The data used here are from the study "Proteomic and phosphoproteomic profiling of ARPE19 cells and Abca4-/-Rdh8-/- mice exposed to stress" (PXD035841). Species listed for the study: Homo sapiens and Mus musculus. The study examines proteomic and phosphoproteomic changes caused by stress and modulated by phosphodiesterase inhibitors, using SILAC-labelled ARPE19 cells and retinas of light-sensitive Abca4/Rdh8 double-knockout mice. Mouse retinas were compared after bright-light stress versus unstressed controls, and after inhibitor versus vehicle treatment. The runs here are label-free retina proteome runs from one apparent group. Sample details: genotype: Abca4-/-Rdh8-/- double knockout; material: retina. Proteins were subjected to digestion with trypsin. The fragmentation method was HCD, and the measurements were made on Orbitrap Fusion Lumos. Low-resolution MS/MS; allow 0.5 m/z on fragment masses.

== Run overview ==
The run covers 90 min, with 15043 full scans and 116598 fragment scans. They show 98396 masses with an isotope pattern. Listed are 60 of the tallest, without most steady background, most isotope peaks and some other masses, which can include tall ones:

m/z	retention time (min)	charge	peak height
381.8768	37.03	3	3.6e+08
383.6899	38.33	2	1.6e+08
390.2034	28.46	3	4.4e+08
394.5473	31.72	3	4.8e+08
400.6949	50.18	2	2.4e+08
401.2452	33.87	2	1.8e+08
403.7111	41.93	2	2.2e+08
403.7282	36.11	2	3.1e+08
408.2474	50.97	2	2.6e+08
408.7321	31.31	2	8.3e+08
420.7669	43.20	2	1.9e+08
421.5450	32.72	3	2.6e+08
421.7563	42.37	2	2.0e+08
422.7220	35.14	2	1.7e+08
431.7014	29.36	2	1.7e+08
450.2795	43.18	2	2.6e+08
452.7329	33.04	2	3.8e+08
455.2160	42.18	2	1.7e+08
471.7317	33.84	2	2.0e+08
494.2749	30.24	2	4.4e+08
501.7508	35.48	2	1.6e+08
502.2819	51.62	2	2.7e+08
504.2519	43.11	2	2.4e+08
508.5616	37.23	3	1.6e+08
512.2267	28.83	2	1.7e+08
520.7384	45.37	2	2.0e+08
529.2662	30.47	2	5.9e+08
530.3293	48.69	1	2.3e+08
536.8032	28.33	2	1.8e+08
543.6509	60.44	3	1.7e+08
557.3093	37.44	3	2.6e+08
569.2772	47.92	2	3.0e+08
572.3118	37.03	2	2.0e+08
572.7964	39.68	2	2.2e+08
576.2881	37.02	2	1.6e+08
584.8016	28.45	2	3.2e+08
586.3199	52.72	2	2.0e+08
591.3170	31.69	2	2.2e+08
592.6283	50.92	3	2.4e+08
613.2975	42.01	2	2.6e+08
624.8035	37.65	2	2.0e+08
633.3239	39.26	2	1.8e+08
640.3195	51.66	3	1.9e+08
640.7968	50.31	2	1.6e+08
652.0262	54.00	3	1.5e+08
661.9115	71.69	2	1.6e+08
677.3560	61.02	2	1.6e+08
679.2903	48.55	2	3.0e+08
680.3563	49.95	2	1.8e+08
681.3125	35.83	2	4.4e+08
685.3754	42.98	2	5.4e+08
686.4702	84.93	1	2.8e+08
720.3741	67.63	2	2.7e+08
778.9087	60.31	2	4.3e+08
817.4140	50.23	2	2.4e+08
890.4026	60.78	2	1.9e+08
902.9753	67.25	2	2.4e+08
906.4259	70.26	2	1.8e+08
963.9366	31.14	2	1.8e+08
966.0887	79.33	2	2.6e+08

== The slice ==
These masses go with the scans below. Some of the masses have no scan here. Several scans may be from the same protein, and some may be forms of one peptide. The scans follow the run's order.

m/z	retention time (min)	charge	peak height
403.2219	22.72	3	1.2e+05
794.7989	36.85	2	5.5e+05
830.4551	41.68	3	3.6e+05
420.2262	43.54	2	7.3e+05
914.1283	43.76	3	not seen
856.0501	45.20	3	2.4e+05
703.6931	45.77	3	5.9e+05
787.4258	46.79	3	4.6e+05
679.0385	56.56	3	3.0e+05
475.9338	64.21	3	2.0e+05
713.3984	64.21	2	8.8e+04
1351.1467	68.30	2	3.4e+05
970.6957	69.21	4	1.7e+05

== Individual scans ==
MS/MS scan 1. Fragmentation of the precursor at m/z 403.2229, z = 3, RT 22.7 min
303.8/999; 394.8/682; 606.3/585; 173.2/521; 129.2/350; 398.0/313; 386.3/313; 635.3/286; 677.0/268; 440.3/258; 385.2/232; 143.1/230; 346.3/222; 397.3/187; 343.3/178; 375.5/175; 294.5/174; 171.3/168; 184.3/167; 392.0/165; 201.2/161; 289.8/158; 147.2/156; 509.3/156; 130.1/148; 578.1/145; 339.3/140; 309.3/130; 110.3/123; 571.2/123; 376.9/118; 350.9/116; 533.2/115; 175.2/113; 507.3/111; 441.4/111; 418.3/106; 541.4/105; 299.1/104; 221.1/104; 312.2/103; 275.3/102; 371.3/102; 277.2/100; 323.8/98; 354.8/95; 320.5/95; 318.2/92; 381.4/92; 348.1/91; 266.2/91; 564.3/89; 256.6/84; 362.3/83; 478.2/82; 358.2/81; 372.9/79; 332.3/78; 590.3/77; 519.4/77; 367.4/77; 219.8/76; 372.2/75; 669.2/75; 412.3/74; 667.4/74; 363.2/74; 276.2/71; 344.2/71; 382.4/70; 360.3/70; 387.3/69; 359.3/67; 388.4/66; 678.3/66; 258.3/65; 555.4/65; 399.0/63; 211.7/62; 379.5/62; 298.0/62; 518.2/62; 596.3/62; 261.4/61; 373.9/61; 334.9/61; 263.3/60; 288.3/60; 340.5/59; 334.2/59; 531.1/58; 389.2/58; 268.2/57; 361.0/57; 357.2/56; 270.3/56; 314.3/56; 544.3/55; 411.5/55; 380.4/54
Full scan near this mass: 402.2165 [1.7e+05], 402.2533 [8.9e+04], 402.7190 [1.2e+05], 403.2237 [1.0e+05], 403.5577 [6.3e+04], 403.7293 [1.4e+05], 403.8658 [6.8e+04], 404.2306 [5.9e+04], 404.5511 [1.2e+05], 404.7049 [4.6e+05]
Interpreted peaks: [(147.2, "y1"), (343.3, "y3"), (440.3, "y4"), (541.4, "y5"), (381.4, "b3"), (596.3, "b6"), (667.4, "b7"), (277.2, "b2-17"), (266.2, "a2"), (129.2, "a1 or y1-18"), (110.3, "imm(H)")]
Hits:
- RHSGTGATPPVK: very high
From: Paired amphipathic helix protein Sin3a (Sin3a, Q60520)

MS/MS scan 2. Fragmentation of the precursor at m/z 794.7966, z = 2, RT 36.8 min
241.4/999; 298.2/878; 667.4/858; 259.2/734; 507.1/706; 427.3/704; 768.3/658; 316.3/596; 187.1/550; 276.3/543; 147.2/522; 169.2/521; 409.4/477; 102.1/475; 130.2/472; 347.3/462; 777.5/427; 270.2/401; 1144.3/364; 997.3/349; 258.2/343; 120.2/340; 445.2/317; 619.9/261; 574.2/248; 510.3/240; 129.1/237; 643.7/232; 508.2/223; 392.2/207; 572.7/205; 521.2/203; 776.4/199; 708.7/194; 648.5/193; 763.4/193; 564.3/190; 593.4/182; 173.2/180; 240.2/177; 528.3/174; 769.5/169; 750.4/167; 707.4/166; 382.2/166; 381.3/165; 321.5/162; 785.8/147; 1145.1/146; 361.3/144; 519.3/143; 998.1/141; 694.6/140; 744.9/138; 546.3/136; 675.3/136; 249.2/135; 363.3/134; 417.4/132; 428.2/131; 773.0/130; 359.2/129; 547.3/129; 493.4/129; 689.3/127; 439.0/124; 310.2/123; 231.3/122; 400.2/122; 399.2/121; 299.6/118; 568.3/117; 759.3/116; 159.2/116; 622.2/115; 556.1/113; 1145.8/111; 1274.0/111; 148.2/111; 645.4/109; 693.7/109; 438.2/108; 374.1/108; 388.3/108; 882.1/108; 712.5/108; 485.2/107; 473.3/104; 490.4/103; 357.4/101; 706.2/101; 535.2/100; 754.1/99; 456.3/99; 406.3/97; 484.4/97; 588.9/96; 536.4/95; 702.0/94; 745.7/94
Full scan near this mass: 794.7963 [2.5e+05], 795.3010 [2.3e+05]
Interpreted peaks: [(147.2, "y1"), (276.3, "y2"), (347.3, "y3"), (507.1, "y4"), (667.4, "y5"), (768.3, "y6"), (997.3, "y8"), (1144.3, "y9"), (702.0, "y11^2"), (187.1, "b2"), (316.3, "b3"), (445.2, "b4"), (707.4, "b6"), (129.1, "y1-18"), (750.4, "y6-18"), (169.2, "b2-18"), (298.2, "b3-18"), (427.3, "b4-18"), (574.2, "b5-18"), (689.3, "b6-18"), (102.1, "a1"), (159.2, "a2"), (564.3, "a5"), (785.8, "precursor-18^2"), (120.2, "imm(F)"), (428.2, "b4-18 M+1"), (508.2, "y4 M+1"), (769.5, "y6 M+1"), (998.1, "y8 M+1")]
Hits:
- EGEEFDNTC[+57.0215]C[+57.0215]AEK: very high
From: Potassium voltage-gated channel subfamily B member 1 (Kcnb1, Q03717)

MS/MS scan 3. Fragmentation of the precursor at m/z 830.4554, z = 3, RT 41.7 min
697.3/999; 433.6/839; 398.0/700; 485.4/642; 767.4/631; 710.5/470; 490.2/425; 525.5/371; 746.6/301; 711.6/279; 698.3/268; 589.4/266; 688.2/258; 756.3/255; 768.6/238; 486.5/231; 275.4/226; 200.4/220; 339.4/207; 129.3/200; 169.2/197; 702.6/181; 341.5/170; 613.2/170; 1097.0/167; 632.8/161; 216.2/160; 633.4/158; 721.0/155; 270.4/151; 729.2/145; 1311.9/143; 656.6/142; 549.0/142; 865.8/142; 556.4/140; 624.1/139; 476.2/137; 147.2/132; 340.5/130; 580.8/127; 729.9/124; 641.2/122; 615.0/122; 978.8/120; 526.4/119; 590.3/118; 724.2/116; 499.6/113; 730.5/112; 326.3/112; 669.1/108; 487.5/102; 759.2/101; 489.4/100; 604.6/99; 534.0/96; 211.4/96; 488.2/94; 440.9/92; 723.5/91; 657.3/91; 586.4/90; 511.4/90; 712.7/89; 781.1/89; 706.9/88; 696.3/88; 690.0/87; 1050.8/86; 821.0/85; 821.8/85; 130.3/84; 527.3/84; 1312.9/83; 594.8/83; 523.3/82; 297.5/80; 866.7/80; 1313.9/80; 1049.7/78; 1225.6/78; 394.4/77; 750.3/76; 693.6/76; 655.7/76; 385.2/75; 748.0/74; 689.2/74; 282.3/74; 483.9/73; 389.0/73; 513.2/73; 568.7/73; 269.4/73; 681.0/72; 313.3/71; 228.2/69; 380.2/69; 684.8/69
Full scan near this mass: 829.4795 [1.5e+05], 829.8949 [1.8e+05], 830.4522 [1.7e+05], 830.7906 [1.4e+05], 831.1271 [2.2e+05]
Interpreted peaks: [(147.2, "y1"), (275.4, "y2"), (485.4, "y4"), (556.4, "y5"), (710.5, "y7"), (767.4, "y8"), (499.6, "y10^2"), (549.0, "y11^2"), (1311.9, "y13"), (656.6, "y13^2"), (756.3, "y15^2"), (684.8, "y21^3"), (270.4, "b5^2"), (398.0, "b8^2"), (433.6, "b9^2"), (490.2, "b10^2"), (1049.7, "b11"), (525.5, "b11^2"), (589.4, "b12^2"), (632.8, "b13^2"), (746.6, "b15^2"), (693.6, "y7-17"), (750.3, "y8-17"), (313.3, "a3"), (613.2, "y12^2 or y6"), (697.3, "b7 or b14^2"), (486.5, "y4 M+1"), (711.6, "y7 M+1"), (768.6, "y8 M+1"), (1312.9, "y13 M+1")]
Hits:
- SPRPTSAPAIAQSQVTEGPGAPIKK as its M+1 isotope: moderate
- SPRPTSAPAIAQSQ[+0.9840]VTEGPGAPIKK: very low
From: Protein 4.1 (Epb41, P48193)

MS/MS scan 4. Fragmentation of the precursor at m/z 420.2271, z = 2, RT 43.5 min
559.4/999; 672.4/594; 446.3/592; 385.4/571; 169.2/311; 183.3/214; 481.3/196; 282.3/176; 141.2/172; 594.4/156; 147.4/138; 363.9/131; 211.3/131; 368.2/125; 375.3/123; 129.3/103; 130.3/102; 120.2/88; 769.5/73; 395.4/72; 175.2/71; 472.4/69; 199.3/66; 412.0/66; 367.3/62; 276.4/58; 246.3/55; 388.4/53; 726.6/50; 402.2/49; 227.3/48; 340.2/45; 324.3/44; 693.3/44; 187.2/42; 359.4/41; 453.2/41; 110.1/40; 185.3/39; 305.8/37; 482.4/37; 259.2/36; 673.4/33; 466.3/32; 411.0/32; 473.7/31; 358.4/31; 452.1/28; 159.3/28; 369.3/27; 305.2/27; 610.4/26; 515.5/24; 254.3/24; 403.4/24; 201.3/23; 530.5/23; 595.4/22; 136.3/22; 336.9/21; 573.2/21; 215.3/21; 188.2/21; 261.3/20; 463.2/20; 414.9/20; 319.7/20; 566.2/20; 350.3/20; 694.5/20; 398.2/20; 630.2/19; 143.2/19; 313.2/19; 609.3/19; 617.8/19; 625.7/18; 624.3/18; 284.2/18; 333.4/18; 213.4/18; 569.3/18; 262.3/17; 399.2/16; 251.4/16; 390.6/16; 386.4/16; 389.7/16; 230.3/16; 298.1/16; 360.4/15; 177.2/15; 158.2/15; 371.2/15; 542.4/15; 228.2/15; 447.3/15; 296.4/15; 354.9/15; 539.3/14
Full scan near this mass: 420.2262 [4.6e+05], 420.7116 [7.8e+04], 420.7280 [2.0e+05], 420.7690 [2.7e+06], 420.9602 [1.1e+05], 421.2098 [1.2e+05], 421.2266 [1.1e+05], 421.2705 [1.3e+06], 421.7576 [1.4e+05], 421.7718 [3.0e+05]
Interpreted peaks: [(175.2, "y1"), (246.3, "y2"), (359.4, "y3"), (610.4, "y5"), (367.3, "b3"), (481.3, "b4"), (594.4, "b5"), (463.2, "b4-18"), (110.1, "imm(H)"), (482.4, "b4 M+1"), (595.4, "b5 M+1")]
Hits:
- QTHNLAR: high
From: Cardiotrophin-1 (Ctf1, Q60753)

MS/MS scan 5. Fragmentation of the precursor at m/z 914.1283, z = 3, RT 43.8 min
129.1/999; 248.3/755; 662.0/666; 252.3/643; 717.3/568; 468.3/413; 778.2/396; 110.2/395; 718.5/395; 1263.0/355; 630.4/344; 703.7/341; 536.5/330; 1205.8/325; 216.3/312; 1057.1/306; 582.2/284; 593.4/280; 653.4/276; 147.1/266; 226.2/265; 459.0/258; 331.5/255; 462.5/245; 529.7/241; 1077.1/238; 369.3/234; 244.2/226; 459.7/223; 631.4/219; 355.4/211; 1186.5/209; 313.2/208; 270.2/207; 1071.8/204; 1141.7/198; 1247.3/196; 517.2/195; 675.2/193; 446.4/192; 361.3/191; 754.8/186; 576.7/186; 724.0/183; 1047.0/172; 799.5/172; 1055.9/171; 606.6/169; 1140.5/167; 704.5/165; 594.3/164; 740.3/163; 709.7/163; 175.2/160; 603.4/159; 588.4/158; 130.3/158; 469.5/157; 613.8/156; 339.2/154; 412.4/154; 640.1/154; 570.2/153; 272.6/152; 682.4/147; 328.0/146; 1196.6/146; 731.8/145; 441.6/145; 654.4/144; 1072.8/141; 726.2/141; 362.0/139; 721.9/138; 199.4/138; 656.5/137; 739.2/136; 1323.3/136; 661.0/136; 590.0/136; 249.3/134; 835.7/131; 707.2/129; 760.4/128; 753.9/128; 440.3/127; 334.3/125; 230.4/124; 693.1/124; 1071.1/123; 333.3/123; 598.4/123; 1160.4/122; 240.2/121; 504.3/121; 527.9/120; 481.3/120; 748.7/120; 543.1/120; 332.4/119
Interpreted peaks: [(147.1, "y1"), (248.3, "y2"), (361.3, "y3"), (462.5, "y4"), (630.4, "y6"), (717.3, "y7"), (1071.8, "y10"), (536.5, "y10^2"), (1077.1, "y20^2"), (1141.7, "y21^2"), (1205.8, "y22^2"), (1263.0, "y23^2"), (216.3, "b2"), (588.4, "b5"), (703.7, "b6"), (582.2, "b10^2"), (709.7, "b13^2"), (778.2, "b14^2"), (835.7, "b15^2"), (1247.3, "b23^2"), (129.1, "y1-18"), (313.2, "b3-18"), (799.5, "b7-17"), (110.2, "imm(H)"), (704.5, "b6 M+1"), (1072.8, "y10 M+1")]
Hits:
- SKDKEDLVC[+57.0215]SAALHN[+0.9840]PQESPATLTK: very low
- SKDKEDLVC[+57.0215]SAALHNPQ[+0.9840]ESPATLTK: very low
- SKDKEDLVC[+57.0215]SAALHNPQESPATLTK as its M+1 isotope: very low
From: Reticulon-4 (Rtn4, Q99P72), if the peptide is right

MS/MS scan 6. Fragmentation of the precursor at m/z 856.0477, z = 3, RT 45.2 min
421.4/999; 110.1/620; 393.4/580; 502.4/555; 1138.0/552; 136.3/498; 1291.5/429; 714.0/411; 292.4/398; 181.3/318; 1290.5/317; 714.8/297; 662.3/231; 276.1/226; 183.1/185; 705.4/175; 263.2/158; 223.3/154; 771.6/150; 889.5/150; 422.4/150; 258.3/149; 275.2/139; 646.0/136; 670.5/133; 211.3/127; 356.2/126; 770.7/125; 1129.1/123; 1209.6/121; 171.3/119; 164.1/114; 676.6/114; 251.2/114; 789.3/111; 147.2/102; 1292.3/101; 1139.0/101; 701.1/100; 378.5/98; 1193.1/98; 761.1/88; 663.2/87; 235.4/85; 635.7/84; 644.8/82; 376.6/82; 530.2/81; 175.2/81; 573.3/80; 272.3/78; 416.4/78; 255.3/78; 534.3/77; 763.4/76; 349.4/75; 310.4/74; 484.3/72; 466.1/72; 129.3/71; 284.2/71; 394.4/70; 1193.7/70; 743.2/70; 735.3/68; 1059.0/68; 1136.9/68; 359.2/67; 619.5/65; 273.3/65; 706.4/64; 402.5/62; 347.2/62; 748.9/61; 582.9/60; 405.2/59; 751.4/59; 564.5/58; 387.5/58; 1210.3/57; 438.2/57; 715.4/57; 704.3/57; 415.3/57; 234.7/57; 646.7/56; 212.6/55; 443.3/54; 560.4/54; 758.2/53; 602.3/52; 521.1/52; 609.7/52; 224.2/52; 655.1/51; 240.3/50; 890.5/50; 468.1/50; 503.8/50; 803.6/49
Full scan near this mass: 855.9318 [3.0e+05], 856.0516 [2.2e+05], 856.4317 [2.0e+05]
Interpreted peaks: [(175.2, "y1"), (272.3, "y2"), (359.2, "y3"), (889.5, "y8"), (670.5, "y12^2"), (714.0, "y13^2"), (763.4, "y14^2"), (292.4, "b2"), (770.7, "b14^2"), (602.3, "y5-18"), (704.3, "y6-17"), (110.1, "imm(H)"), (136.3, "imm(Y)"), (890.5, "y8 M+1")]
Hits:
- YQGTDC[+57.0215]ALMVSANQHPATTC[+57.0215]SPR as its M+1 isotope: low
- YQGTDC[+57.0215]ALMVSAN[+0.9840]QHPATTC[+57.0215]SPR: very low
- YQGTDC[+57.0215]ALMVSANQ[+0.9840]HPATTC[+57.0215]SPR: very low
From: 5-oxoprolinase (Oplah, Q8K010)

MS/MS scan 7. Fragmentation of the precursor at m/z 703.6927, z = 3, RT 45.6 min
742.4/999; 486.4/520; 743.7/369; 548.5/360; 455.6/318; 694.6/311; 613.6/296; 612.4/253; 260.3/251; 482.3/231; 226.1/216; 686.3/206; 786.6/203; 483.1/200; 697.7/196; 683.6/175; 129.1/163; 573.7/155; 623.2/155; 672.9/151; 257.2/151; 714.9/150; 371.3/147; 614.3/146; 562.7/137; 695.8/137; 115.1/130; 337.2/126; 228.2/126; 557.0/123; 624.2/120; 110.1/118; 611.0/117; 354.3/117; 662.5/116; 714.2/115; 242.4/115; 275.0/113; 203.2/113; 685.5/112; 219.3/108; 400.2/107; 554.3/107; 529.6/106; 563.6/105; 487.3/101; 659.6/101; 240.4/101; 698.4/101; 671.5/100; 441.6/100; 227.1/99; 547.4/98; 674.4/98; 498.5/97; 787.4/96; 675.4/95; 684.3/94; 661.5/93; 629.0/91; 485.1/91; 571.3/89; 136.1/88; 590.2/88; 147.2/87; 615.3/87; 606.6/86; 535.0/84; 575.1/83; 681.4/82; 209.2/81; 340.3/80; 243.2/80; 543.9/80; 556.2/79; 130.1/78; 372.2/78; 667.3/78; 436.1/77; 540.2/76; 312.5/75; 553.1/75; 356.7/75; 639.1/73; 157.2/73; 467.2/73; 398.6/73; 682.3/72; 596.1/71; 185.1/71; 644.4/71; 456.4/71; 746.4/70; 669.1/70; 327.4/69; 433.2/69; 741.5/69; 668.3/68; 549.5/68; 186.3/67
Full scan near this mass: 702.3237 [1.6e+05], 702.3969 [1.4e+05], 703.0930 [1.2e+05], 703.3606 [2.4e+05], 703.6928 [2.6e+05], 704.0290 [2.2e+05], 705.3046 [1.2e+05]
Interpreted peaks: [(147.2, "y1"), (260.3, "y2"), (485.1, "b4"), (209.2, "b2-18"), (614.3, "b5 or y5"), (684.3, "b11^2 or y11^2"), (742.4, "y6 or b6")]
Hits:
- EPEEEQQKQQLQEQPLK: moderate
From: Circadian clock protein PASD1 (PASD1, Q8IV76, Homo sapiens), if the peptide is right

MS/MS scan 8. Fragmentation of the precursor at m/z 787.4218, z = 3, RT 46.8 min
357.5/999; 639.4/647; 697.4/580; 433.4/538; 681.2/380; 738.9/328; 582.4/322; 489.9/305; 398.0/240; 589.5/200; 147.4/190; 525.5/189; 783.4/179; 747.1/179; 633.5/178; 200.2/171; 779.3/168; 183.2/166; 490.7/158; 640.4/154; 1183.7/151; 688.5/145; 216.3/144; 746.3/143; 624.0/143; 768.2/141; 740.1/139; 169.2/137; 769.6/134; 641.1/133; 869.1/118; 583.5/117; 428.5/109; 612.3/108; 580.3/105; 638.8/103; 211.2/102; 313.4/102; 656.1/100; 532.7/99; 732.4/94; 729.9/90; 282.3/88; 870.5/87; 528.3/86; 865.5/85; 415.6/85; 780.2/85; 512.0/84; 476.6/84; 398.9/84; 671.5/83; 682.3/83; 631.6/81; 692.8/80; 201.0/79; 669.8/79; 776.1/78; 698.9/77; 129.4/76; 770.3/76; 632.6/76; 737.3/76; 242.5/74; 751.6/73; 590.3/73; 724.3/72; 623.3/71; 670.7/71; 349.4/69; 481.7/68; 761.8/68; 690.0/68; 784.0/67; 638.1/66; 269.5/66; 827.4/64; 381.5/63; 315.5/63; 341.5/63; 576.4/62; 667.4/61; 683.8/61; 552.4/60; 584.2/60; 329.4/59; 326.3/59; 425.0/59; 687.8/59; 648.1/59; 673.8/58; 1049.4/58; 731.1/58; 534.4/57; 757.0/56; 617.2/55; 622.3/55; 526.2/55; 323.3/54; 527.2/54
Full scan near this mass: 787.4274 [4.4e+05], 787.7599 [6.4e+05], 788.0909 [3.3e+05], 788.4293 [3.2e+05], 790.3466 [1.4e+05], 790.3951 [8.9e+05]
Interpreted peaks: [(357.5, "y3"), (428.5, "y4"), (582.4, "y6"), (639.4, "y7"), (1183.7, "y12"), (784.0, "y16^2"), (697.4, "b7"), (398.0, "b8^2"), (865.5, "b9"), (433.4, "b9^2"), (489.9, "b10^2"), (525.5, "b11^2"), (589.5, "b12^2"), (746.3, "b15^2"), (323.3, "b3-18"), (580.3, "b12-18^2"), (624.0, "b13-18^2"), (583.5, "y6 M+1"), (640.4, "y7 M+1")]
Hits:
- SPRPTSAPAIAQSQVTEGPGAPIK: very high
From: Protein 4.1 (Epb41, P48193)

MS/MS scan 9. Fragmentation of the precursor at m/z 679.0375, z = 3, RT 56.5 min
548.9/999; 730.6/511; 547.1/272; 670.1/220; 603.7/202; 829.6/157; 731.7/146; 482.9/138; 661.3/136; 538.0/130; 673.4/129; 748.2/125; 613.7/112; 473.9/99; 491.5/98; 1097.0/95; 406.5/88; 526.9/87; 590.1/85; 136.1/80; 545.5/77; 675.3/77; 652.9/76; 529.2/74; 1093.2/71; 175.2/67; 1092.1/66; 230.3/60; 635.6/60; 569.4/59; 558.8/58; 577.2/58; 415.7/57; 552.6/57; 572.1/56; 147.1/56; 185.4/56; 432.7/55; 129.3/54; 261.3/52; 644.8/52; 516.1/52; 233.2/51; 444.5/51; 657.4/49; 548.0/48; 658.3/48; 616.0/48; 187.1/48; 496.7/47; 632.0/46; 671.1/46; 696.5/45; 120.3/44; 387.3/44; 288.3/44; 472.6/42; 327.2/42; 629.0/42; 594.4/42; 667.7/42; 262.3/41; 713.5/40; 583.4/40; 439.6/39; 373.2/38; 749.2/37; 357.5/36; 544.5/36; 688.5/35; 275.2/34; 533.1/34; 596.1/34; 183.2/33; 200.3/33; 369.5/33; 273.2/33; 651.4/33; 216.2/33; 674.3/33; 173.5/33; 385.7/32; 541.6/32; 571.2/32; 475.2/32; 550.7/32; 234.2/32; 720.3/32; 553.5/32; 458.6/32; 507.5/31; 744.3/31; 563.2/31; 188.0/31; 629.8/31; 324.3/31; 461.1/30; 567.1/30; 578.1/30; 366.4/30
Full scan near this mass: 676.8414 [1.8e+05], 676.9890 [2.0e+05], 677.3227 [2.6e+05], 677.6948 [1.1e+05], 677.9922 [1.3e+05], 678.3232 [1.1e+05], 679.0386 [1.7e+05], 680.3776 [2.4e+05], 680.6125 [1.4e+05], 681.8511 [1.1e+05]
Interpreted peaks: [(175.2, "y1"), (288.3, "y2"), (387.3, "y3"), (545.5, "y5"), (673.4, "y6"), (730.6, "y7"), (829.6, "y8"), (482.9, "b8^2"), (547.1, "b9^2"), (603.7, "b10^2"), (526.9, "y10-18^2"), (538.0, "b9-18^2"), (136.1, "imm(Y)"), (674.3, "y6 M+1"), (731.7, "y7 M+1")]
Hits:
- VRDTYLDTQIVGQTGVIR as its M+1 isotope: high
From: Transcription elongation factor SPT5 (Supt5h, O55201)

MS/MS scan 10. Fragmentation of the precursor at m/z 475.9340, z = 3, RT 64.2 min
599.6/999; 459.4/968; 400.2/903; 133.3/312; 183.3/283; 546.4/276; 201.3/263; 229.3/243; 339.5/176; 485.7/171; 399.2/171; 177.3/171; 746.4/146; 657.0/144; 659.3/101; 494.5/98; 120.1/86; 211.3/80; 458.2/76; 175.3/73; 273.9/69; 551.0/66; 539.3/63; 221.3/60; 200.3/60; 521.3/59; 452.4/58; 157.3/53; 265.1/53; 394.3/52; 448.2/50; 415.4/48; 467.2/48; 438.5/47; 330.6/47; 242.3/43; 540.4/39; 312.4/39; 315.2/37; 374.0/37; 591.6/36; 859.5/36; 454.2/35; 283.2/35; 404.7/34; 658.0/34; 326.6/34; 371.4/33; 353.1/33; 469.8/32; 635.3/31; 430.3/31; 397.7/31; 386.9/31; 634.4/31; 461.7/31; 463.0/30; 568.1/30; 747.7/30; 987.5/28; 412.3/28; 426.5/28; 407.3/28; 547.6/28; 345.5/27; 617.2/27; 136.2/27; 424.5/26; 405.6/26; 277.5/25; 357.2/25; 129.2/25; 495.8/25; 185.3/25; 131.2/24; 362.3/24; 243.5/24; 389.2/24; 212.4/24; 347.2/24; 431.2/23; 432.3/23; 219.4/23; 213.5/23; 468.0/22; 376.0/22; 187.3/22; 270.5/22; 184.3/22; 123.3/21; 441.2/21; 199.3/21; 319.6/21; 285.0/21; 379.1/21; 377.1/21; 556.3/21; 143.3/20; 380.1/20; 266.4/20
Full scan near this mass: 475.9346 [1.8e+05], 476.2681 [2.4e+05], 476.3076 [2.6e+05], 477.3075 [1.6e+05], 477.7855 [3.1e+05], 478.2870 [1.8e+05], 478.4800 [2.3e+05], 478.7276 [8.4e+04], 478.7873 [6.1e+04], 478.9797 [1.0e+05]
Interpreted peaks: [(175.3, "y1"), (312.4, "y2"), (399.2, "y3"), (546.4, "y4"), (659.3, "y5"), (746.4, "y6"), (859.5, "y7"), (494.5, "y8^2"), (599.6, "y10^2"), (400.2, "y10^3"), (657.0, "y11^2"), (229.3, "b2"), (485.7, "y8-18^2"), (201.3, "a2"), (120.1, "imm(F)"), (547.6, "y4 M+1")]
Hits:
- LDPIQLSIFSHR: very high
From: 5-oxoprolinase (Oplah, Q8K010)

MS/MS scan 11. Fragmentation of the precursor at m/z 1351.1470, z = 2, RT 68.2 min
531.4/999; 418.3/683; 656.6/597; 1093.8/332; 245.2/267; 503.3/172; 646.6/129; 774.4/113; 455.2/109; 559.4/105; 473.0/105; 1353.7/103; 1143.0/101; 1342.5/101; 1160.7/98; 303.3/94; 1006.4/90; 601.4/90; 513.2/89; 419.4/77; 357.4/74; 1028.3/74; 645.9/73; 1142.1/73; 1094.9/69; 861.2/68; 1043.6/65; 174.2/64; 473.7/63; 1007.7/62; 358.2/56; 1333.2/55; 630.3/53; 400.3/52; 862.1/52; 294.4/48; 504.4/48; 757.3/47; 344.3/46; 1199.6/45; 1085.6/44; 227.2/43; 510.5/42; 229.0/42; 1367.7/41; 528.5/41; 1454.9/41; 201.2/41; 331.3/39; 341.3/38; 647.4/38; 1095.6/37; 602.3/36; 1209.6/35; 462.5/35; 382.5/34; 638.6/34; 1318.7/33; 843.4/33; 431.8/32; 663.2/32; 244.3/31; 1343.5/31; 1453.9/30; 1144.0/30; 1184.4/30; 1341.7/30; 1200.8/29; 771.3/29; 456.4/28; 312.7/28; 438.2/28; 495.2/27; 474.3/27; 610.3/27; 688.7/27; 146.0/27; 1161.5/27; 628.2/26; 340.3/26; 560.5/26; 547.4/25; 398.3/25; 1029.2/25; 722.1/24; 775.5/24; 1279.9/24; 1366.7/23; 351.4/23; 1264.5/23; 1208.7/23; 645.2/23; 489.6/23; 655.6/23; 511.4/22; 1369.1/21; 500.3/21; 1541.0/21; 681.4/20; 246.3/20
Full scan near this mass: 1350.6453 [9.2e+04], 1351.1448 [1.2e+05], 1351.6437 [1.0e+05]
Interpreted peaks: [(294.4, "y2"), (462.5, "y4"), (559.4, "y5"), (656.6, "y6"), (1093.8, "y10"), (1208.7, "y11"), (1279.9, "y12"), (1366.7, "y13"), (1453.9, "y14"), (1541.0, "y15"), (638.6, "y6-18"), (1318.7, "b12-17"), (1342.5, "precursor-18^2"), (560.5, "y5 M+1"), (1094.9, "y10 M+1")]
Hits:
- [+43.0058]-MEDIDQSSLVSSSADSPPRPPPAFK: moderate
From: Reticulon-4 (Rtn4, Q99P72), if the peptide is right

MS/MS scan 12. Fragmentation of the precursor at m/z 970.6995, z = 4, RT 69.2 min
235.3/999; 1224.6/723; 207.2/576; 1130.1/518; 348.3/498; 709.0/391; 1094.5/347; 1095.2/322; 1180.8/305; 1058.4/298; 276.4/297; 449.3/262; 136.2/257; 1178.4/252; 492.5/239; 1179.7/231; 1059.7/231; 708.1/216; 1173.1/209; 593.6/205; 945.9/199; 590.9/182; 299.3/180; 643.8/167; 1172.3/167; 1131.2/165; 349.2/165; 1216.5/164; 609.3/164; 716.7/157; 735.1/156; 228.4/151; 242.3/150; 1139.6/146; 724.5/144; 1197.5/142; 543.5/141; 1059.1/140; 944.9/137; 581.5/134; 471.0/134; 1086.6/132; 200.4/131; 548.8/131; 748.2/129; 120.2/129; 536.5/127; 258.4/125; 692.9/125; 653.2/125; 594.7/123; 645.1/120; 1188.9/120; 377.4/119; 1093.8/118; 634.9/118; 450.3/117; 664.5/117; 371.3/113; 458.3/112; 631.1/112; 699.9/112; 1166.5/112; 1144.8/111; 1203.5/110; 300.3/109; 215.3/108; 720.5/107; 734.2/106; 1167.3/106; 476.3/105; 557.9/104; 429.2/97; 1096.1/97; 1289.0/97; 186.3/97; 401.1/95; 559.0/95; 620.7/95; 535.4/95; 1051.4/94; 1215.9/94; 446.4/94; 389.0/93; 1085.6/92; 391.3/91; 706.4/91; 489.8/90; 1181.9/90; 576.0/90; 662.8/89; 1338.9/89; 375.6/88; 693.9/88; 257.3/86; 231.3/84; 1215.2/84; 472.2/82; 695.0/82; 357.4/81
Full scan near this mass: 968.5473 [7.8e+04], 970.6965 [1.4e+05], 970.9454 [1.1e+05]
Interpreted peaks: [(276.4, "y2"), (391.3, "y3"), (492.5, "y4"), (620.7, "y5"), (1188.9, "y10"), (1094.5, "y19^2"), (1130.1, "y20^2"), (1180.8, "y21^2"), (1289.0, "y23^2"), (235.3, "b2"), (348.3, "b3"), (449.3, "b4"), (609.3, "b5"), (724.5, "b6"), (1203.5, "b11"), (207.2, "a2"), (120.2, "imm(F)"), (136.2, "imm(Y)")]
Hits:
- AYITC[+57.0215]DSFSSATESTAAN[+0.9840]IFPVLEDHTSENKTDEK: moderate
- AYITC[+57.0215]DSFSSATESTAANIFPVLEDHTSENKTDEK as its M+1 isotope: very low
From: Reticulon-4 (Rtn4, Q99P72)

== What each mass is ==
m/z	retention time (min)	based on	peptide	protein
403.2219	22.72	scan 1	RHSGTGATPPVK	Sin3a
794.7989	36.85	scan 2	EGEEFDNTC[+57.0215]C[+57.0215]AEK	Kcnb1
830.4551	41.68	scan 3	SPRPTSAPAIAQSQVTEGPGAPIKK as its M+1 isotope (uncertain)	Epb41
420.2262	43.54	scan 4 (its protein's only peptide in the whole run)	QTHNLAR	Ctf1 (rests on one peptide)
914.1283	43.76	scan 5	SKDKEDLVC[+57.0215]SAALHN[+0.9840]PQESPATLTK (only a guess)	Rtn4, if the peptide is right
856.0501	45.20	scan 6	YQGTDC[+57.0215]ALMVSANQHPATTC[+57.0215]SPR as its M+1 isotope (modification uncertain)	Oplah
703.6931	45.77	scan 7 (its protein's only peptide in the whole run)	EPEEEQQKQQLQEQPLK (uncertain)	PASD1, if the peptide is right (rests on one peptide)
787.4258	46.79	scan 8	SPRPTSAPAIAQSQVTEGPGAPIK	Epb41
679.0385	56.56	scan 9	VRDTYLDTQIVGQTGVIR as its M+1 isotope	Supt5h
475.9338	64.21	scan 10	LDPIQLSIFSHR	Oplah
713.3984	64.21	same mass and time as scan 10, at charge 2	LDPIQLSIFSHR	Oplah
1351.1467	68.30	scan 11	[+43.0058]-MEDIDQSSLVSSSADSPPRPPPAFK (uncertain)	Rtn4, if the peptide is right
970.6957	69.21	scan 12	AYITC[+57.0215]DSFSSATESTAAN[+0.9840]IFPVLEDHTSENKTDEK (uncertain)	Rtn4

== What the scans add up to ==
- Scans 3 and 8: 2 peptides of Protein 4.1 (Epb41, P48193). These scans cover residues 556-580 of its 858 residues.
- Scans 6 and 10: 2 peptides of 5-oxoprolinase (Oplah, Q8K010). These scans cover residues 582-604 and 733-744 of its 1288 residues.